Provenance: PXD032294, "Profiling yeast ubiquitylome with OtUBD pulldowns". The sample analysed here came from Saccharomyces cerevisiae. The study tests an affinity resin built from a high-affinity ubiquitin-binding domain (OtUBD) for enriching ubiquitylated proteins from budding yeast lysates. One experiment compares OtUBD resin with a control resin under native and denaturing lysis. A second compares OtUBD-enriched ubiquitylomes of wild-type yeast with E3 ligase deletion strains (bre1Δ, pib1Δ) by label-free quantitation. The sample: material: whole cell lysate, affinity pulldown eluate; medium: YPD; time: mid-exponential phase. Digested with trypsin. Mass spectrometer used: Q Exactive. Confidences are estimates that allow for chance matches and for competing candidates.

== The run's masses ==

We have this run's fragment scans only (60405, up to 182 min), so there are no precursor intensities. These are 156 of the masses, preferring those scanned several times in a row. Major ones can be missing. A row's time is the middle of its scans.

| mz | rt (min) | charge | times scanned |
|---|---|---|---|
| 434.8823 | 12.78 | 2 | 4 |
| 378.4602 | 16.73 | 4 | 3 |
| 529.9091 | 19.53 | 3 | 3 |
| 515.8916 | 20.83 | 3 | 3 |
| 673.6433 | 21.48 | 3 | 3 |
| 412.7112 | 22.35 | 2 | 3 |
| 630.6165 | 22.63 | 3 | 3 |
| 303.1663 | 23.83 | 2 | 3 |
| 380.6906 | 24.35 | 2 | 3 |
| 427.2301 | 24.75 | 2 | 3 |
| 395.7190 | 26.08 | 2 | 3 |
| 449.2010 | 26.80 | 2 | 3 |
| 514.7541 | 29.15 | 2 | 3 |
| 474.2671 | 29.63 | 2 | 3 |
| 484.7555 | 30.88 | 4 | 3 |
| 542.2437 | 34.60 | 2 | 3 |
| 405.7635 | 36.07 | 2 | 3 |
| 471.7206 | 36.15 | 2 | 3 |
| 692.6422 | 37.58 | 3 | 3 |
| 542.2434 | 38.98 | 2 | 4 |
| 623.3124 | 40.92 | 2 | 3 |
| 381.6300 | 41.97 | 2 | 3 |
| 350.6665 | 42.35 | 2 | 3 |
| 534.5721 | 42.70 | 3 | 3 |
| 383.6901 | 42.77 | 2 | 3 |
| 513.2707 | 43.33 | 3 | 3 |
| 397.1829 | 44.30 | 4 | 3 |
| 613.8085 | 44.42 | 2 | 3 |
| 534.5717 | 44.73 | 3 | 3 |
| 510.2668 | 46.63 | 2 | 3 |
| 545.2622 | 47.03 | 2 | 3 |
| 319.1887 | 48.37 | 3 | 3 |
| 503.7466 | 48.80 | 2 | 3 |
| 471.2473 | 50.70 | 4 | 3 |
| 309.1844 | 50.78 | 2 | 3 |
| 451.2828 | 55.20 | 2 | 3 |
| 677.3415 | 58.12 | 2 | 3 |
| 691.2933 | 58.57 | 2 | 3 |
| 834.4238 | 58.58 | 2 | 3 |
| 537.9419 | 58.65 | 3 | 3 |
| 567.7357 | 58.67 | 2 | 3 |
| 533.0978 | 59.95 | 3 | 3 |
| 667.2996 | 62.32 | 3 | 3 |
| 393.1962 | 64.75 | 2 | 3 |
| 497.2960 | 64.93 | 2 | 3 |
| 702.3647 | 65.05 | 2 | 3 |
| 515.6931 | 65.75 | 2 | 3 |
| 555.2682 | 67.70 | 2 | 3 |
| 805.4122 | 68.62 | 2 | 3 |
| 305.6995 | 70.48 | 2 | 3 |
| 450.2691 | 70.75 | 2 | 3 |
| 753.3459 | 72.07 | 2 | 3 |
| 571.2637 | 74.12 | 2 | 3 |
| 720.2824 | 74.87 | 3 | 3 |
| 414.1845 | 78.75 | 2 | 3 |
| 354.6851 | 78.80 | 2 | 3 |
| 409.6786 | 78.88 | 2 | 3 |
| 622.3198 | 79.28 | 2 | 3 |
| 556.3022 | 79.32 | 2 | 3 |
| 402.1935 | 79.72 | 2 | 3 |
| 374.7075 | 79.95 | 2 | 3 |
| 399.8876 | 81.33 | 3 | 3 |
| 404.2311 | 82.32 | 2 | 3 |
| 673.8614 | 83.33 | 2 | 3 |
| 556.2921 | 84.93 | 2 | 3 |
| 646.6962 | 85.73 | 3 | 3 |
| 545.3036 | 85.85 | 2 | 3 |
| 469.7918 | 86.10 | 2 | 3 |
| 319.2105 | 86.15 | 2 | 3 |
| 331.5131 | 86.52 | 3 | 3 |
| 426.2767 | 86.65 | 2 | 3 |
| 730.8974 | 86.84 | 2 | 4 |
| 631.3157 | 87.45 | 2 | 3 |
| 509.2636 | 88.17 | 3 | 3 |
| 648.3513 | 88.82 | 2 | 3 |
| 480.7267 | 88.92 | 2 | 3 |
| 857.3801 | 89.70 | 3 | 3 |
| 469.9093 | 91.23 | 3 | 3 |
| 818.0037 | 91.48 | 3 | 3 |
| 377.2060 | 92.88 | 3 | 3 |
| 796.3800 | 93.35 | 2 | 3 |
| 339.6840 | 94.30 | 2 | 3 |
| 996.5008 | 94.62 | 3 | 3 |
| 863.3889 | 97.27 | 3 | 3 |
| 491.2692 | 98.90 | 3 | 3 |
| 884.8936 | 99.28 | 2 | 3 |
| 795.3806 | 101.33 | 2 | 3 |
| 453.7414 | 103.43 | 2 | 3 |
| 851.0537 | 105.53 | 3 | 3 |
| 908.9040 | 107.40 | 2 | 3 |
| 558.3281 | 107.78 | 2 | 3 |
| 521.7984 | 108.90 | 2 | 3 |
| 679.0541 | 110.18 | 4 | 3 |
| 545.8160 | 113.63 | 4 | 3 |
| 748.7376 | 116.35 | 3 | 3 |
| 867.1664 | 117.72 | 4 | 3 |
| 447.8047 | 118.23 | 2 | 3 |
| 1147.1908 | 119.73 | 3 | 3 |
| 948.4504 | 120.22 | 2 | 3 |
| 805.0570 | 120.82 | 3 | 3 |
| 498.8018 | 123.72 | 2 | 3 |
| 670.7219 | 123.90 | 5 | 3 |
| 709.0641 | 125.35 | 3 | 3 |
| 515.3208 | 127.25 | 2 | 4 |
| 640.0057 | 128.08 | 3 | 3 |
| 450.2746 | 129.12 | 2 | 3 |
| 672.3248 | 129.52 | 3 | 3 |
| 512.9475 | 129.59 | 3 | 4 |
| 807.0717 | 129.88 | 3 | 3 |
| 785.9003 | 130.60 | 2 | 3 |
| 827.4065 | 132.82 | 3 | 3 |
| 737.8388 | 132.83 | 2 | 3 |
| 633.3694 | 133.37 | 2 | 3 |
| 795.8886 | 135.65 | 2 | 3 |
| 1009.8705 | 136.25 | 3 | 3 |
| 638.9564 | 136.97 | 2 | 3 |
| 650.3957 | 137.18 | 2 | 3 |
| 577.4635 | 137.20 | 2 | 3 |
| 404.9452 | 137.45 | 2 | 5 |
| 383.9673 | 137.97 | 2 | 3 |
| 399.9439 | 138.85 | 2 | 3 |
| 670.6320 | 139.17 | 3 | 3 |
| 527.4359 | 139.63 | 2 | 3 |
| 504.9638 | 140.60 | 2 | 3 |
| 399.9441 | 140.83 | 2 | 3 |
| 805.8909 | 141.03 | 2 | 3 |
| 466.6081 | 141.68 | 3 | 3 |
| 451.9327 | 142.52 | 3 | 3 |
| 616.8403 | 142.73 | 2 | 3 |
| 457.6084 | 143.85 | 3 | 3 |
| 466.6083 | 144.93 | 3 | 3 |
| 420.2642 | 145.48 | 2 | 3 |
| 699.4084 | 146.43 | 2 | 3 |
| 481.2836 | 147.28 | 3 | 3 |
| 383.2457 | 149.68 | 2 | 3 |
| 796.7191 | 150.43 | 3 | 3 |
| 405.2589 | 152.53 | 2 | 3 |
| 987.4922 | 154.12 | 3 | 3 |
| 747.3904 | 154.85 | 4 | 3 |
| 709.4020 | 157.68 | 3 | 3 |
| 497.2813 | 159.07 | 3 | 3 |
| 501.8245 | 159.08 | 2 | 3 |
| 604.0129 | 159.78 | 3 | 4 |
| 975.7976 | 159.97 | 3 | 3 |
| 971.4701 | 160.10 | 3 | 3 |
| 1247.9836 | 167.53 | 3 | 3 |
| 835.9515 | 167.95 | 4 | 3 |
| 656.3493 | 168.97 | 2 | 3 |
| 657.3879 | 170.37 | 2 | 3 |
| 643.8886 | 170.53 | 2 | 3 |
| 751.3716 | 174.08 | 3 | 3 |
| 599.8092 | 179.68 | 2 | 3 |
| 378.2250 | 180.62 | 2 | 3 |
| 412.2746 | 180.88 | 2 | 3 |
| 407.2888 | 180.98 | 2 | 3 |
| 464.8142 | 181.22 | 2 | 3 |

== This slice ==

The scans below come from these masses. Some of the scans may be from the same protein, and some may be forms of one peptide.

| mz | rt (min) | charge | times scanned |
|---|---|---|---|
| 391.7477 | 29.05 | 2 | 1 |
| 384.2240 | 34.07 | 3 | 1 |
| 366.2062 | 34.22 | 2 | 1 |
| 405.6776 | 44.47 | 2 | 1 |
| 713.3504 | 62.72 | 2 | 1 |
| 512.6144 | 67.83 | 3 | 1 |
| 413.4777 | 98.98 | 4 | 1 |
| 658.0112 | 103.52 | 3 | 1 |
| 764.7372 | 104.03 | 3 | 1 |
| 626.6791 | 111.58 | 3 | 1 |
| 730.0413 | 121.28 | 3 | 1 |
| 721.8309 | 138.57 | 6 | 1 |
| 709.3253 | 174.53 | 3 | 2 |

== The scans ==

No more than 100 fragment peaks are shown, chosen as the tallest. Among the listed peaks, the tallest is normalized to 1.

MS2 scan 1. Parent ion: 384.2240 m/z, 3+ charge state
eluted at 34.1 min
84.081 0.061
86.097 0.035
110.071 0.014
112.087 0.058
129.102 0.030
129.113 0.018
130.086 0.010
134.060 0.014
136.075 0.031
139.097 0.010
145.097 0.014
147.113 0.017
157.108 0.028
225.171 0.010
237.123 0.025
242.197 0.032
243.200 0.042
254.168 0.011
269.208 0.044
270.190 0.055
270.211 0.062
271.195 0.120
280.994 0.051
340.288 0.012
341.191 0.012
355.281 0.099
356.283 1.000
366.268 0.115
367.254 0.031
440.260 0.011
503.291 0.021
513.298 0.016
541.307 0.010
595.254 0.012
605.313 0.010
What each peak is: 147.113 -> y1+ +K, 341.191 -> y3+ +GH, 440.260 -> y4+ +V, 541.307 -> y5+ +T, 513.298 -> b5+, 129.102 -> y1-H2O+, 130.086 -> y1-NH3+, 84.081 -> Imm-K-NH3, 86.097 -> Imm-L/I, 110.071 -> Imm-H
Interpretation: KPSISPTVGHK [90%]
Source protein: ATP-dependent permease MDL2, mitochondrial (MDL2, P33311)

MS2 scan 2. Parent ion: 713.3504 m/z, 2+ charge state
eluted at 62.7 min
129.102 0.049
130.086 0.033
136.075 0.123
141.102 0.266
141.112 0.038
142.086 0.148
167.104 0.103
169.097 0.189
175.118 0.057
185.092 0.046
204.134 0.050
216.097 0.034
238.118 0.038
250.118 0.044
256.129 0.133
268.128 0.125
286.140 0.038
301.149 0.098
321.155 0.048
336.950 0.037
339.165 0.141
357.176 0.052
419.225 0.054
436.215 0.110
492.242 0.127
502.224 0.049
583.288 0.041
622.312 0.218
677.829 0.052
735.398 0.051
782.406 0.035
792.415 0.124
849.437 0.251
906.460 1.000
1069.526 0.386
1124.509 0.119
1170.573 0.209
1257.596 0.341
What each peak is: 175.118 -> y1+ +R, 436.215 -> y4+ +SSS, 622.312 -> y6+ +SV, 735.398 -> y7+ +L, 792.415 -> y8+ +G, 849.437 -> y9+ +G, 906.460 -> y10+ +G, 1069.526 -> y11+ +Y, 1170.573 -> y12+ +T, 1257.596 -> y13+ +S, 677.829 -> y14++ +P, 169.097 -> b2+ +AP, 256.129 -> b3+ +S, 357.176 -> b4+ +T, 238.118 -> b3-H2O+, 339.165 -> b4-H2O+, 502.224 -> b5-H2O+, 141.102 -> a2+, 185.092 -> internal PS, 268.128 -> internal PST-H2O, 286.140 -> internal PST, 136.075 -> Imm-Y
Interpretation: APSTYGGGLSVSSSR [99%]
Source protein: Keratin, type I cytoskeletal 14 (KRT14, P02533, Homo sapiens) (or a close relative), a common contaminant

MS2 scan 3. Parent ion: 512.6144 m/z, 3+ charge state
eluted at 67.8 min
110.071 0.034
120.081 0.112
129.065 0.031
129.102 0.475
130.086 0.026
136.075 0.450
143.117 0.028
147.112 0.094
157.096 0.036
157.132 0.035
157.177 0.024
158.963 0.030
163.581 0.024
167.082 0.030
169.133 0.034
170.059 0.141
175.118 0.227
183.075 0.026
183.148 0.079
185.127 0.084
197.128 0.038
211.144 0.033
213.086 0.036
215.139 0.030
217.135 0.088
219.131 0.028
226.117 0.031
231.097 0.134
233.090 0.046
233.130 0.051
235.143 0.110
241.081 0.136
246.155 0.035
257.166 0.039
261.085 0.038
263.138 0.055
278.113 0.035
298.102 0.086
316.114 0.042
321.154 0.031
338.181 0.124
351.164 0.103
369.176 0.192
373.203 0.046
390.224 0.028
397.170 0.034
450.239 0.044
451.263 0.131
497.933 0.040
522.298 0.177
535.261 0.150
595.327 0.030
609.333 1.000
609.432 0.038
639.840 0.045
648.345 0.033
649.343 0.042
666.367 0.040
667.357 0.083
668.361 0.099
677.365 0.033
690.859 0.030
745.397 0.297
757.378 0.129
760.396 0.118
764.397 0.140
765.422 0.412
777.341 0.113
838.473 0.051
What each peak is: 175.118 -> y1+ +R, 595.327 -> y4+ +TYR, 666.367 -> y5+ +A, 390.224 -> y6++ +I, 639.840 -> y10++, 757.378 -> b6+, 648.345 -> y5-H2O+, 649.343 -> y5-NH3+, 136.075 -> Imm-Y
Interpretation: TRLEQEIATYRR [70%]
Source protein: Keratin, type I cytoskeletal 14 (KRT14, P02533, Homo sapiens) (or a close relative), a common contaminant, if the peptide is right

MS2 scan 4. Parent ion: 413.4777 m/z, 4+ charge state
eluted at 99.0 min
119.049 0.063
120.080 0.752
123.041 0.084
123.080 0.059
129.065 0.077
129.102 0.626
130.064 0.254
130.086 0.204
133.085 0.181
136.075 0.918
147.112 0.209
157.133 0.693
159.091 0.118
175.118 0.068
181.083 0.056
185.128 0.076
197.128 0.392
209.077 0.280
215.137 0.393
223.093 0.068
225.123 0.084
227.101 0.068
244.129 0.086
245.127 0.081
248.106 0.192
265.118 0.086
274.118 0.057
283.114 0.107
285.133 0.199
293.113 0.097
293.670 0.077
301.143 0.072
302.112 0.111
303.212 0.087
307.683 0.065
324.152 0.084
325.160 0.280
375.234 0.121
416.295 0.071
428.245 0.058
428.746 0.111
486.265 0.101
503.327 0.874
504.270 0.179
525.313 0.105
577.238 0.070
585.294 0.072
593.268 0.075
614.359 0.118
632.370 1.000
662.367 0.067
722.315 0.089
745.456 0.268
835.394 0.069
What each peak is: 147.112 -> y1+ +K, 303.212 -> y2+ +R, 416.295 -> y3+ +I, 503.327 -> y4+ +S, 632.370 -> y5+ +E, 745.456 -> y6+ +I, 185.128 -> b2+ +AI, 428.245 -> b4+ +KD, 129.102 -> y1-H2O+, 130.086 -> y1-NH3+, 614.359 -> y5-H2O+, 307.683 -> y5-H2O++, 428.746 -> y7-H2O++, 157.133 -> a2+, 244.129 -> internal KD, 265.118 -> internal YE-CO, 274.118 -> internal DW-CO, 293.113 -> internal YE, 302.112 -> internal DW, 486.265 -> internal ESIR, 593.268 -> internal KDWY, 136.075 -> Imm-Y, 159.091 -> Imm-W
Interpretation: AIKDWYEIESIRK [99%]
Source protein: Uncharacterized peptidase YFR006W (YFR006W, P43590)

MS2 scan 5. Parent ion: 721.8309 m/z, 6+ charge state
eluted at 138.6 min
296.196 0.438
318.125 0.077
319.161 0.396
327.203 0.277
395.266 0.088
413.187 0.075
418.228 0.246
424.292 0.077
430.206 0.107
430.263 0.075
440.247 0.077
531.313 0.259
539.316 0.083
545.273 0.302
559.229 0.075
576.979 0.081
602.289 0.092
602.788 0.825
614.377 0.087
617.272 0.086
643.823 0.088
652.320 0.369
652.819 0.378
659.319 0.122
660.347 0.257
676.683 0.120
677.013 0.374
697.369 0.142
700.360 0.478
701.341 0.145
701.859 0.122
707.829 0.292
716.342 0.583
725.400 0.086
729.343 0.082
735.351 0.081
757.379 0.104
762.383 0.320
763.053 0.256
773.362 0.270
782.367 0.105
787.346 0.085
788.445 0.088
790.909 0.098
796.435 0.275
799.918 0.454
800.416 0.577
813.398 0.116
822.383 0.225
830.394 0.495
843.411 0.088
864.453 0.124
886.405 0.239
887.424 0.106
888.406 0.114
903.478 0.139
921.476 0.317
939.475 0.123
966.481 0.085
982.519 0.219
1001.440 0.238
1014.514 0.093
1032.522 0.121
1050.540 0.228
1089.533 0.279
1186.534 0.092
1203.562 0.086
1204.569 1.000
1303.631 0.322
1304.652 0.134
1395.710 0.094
What each peak is: no ion series assigned
Interpretation: unassigned

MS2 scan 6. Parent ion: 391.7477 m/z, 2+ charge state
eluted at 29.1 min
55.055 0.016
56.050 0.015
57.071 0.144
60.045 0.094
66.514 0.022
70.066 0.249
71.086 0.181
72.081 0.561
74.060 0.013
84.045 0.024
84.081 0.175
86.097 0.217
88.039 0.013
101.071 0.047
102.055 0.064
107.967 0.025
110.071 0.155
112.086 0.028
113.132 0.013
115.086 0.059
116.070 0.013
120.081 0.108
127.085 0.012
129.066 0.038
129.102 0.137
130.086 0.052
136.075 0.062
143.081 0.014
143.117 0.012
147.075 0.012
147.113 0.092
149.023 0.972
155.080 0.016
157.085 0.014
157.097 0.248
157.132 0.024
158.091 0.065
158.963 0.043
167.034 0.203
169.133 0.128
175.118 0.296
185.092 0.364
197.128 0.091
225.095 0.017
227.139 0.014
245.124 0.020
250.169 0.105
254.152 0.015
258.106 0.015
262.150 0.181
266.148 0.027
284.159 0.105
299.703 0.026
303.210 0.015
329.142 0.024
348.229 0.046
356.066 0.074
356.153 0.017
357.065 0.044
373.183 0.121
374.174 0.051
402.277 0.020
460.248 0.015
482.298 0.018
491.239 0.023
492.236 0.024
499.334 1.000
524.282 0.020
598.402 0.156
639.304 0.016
What each peak is: 175.118 -> y1+ +R, 303.210 -> y2+ +K, 402.277 -> y3+ +V, 499.334 -> y4+ +P, 250.169 -> y4++, 598.402 -> y5+ +V, 299.703 -> y5++, 348.229 -> y6++ +P, 185.092 -> b2+ +SP, 284.159 -> b3+ +V, 158.091 -> y1-NH3+, 482.298 -> y4-NH3+, 266.148 -> b3-H2O+, 60.045 -> a1+, 157.097 -> a2+, 169.133 -> internal PV-CO, 197.128 -> internal PV, 70.066 -> Imm-P, 72.081 -> Imm-V, 84.081 -> Imm-K-NH3, 112.086 -> Imm-R-NH3
Interpretation: SPVPVKR [99%]
Source protein: Eukaryotic translation initiation factor 3 subunit I (TIF34, P40217)

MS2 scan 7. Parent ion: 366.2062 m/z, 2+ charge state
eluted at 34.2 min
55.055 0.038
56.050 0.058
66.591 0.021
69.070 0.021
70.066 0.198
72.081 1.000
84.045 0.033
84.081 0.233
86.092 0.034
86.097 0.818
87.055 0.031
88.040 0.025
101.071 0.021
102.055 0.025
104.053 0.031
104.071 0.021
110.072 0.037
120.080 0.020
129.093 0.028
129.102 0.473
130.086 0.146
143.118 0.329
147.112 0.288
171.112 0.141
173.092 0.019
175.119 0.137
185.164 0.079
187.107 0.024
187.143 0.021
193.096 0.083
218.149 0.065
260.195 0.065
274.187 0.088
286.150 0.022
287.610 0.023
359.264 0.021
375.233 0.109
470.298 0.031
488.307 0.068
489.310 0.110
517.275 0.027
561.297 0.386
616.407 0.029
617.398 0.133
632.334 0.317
What each peak is: 175.119 -> y1+ +R, 375.233 -> y3+ +SL, 561.297 -> y5+ +GE, 632.334 -> y6+ +A, 171.112 -> b2+ +VA, 143.118 -> a2+, 72.081 -> Imm-V, 84.045 -> Imm-E-H2O, 86.097 -> Imm-L/I, 102.055 -> Imm-E
Interpretation: VAGESLR [85%]
Source protein: Glucan endo-1,3-beta-D-glucosidase 2 (ACF2, Q12168)

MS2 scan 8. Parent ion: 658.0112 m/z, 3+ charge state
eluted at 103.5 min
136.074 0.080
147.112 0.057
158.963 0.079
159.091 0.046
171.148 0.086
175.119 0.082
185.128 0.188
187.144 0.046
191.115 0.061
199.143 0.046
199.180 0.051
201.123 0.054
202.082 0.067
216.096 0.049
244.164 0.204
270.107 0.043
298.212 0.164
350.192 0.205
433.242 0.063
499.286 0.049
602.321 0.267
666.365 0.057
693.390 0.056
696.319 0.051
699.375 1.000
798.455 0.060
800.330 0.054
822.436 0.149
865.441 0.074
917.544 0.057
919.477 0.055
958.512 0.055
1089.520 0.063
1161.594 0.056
What each peak is: 175.119 -> y1+ +R, 602.321 -> y6+, 699.375 -> y7+ +P, 350.192 -> y7++, 185.128 -> b2+ +AL, 298.212 -> b3+ +L, 499.286 -> b5+ +SN, 201.123 -> internal LS, 202.082 -> internal SN, 216.096 -> internal SQ
Interpretation: ALLSNASQLEM[Oxidation]VPPSATAR [90%]
Source protein: Protein NSG1 (NSG1, P38837)

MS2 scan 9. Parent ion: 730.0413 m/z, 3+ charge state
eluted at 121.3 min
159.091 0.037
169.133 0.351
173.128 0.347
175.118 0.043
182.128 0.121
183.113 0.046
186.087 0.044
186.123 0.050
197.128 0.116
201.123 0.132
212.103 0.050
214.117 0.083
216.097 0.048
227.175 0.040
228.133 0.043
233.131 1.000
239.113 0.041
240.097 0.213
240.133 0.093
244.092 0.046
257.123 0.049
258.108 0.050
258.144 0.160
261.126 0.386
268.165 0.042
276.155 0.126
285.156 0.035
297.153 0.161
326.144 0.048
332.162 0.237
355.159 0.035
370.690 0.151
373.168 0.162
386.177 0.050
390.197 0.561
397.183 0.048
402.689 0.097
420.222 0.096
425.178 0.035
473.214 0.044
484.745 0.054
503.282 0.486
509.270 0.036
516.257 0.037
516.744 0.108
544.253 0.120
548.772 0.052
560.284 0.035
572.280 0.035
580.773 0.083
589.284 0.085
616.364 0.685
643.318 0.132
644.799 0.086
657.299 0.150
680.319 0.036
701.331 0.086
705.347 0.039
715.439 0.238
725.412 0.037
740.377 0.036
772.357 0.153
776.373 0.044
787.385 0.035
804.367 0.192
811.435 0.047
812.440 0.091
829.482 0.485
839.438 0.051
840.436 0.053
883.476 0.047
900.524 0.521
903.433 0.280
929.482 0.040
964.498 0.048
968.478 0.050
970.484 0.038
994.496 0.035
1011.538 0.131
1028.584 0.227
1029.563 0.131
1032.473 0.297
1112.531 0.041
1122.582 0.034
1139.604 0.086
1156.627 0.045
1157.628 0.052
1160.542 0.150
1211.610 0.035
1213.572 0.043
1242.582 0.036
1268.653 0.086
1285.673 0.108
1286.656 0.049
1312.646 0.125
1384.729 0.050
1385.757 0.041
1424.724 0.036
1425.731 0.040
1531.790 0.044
What each peak is: no ion series assigned
Interpretation: no peptide assigned

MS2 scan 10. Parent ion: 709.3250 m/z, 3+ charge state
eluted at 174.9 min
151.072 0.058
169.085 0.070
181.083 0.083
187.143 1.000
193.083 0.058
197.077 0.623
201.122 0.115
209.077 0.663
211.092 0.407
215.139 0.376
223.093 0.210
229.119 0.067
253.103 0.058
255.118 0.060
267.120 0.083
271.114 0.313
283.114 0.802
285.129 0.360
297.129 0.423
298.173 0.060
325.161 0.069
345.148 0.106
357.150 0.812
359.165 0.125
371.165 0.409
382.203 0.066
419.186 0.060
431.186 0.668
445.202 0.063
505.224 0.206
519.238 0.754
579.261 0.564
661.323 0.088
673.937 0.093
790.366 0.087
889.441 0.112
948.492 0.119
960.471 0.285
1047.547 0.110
What each peak is: no ion series assigned
Interpretation: none found

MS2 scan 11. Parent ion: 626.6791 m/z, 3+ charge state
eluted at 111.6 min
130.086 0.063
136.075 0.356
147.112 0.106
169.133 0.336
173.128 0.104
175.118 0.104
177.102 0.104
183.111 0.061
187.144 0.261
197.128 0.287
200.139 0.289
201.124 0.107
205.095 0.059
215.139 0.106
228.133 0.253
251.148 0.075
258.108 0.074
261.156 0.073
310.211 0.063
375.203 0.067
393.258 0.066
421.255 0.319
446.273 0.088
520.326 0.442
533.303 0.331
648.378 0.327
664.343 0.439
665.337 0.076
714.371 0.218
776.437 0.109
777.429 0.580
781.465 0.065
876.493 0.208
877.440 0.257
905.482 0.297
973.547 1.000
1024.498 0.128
What each peak is: 175.118 -> y1+ +R, 446.273 -> y4+ +GTI, 533.303 -> y5+ +S, 664.343 -> y6+ +M, 777.429 -> y7+ +L, 876.493 -> y8+ +V, 973.547 -> y9+ +P, 251.148 -> b2+ +HI, 421.255 -> b4+ +GI, 520.326 -> b5+ +V, 648.378 -> b6+ +Q, 776.437 -> b7+ +Q, 905.482 -> b8+ +E, 393.258 -> a4+, 169.133 -> internal PV-CO, 187.144 -> internal TI-CO, 197.128 -> internal PV, 200.139 -> internal VQ-CO, 215.139 -> internal TI, 228.133 -> internal VQ, 258.108 -> internal QE, 310.211 -> internal PVL
Interpretation: HIGIVQQEPVLMSGTIR [99%]
Source protein: ATP-dependent permease MDL2, mitochondrial (MDL2, P33311)

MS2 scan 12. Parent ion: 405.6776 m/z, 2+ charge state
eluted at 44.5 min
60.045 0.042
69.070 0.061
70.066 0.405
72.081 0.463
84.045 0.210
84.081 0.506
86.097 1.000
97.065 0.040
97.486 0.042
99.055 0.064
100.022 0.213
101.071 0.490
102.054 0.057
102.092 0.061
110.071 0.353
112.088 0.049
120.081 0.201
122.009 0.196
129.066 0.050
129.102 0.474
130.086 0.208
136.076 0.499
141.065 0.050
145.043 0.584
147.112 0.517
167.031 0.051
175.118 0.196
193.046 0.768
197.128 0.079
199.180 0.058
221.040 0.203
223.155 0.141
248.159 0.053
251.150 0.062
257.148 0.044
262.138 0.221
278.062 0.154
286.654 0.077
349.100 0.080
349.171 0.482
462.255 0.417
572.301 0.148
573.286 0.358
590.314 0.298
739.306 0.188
What each peak is: 147.112 -> y1+ +K, 262.138 -> y2+ +D, 349.171 -> y3+ +S, 462.255 -> y4+ +I, 590.314 -> y5+ +Q, 739.306 -> y6+ +C[Methylthio], 221.040 -> b2+ +AC[Methylthio], 349.100 -> b3+ +Q, 129.102 -> y1-H2O+, 130.086 -> y1-NH3+, 572.301 -> y5-H2O+, 573.286 -> y5-NH3+, 286.654 -> y5-H2O++, 193.046 -> a2+, 278.062 -> internal C[Methylthio]Q, 60.045 -> Imm-S, 84.045 -> Imm-Q-NH3, 84.081 -> Imm-K-NH3, 86.097 -> Imm-L/I, 101.071 -> Imm-Q
Interpretation: AC[Methylthio]QISDK [99%]
Source protein: Uncharacterized peptidase YFR006W (YFR006W, P43590)

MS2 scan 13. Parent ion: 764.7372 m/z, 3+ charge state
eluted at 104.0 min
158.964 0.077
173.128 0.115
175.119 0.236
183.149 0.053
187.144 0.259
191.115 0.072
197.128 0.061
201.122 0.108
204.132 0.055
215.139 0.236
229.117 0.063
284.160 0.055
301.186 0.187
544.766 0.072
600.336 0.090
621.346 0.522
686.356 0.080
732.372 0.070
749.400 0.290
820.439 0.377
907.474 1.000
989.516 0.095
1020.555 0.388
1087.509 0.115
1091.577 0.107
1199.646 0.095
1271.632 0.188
What each peak is: 175.119 -> y1+ +R, 1271.632 -> y12+, 201.122 -> b2+ +SL, 907.474 -> b8+, 1020.555 -> b9+ +L, 173.128 -> a2+, 187.144 -> internal LT-CO, 197.128 -> internal LT-H2O, 215.139 -> internal LT, 229.117 -> internal LD
Interpretation: SLNYAKMVLDAGAQFLTVHGR isolated at M+1 [60%]
Source protein: tRNA-dihydrouridine(16/17) synthase [NAD(P)(+)] (DUS1, P53759), if the peptide is right

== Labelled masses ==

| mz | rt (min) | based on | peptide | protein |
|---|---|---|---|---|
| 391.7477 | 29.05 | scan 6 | SPVPVKR | TIF34 |
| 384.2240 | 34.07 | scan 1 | KPSISPTVGHK | MDL2 |
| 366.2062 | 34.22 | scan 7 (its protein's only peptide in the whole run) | VAGESLR | ACF2 (rests on one peptide) |
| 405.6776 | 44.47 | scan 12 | AC[Methylthio]QISDK | YFR006W |
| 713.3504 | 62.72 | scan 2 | APSTYGGGLSVSSSR | KRT14 of Homo sapiens (or a close relative), a contaminant |
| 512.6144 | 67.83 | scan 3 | TRLEQEIATYRR (uncertain) | KRT14 of Homo sapiens (or a close relative), a contaminant, if the peptide is right |
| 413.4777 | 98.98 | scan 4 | AIKDWYEIESIRK | YFR006W |
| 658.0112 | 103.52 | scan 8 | ALLSNASQLEM[Oxidation]VPPSATAR | NSG1 |
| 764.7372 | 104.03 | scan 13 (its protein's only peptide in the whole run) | SLNYAKMVLDAGAQFLTVHGR isolated at M+1 (uncertain) | DUS1, if the peptide is right (rests on one peptide) |
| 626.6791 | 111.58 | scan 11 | HIGIVQQEPVLMSGTIR | MDL2 |
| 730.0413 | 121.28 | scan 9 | unknown | - |
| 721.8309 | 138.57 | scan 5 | unknown | - |
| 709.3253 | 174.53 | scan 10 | unknown | - |

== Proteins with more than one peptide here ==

- Scans 1 and 11: 2 peptides of ATP-dependent permease MDL2, mitochondrial (MDL2, P33311). These scans cover residues 428-438 and 523-539 of its 773 residues.
- Scans 4 and 12: 2 peptides of Uncharacterized peptidase YFR006W (YFR006W, P43590). These scans cover residues 230-249 of its 535 residues.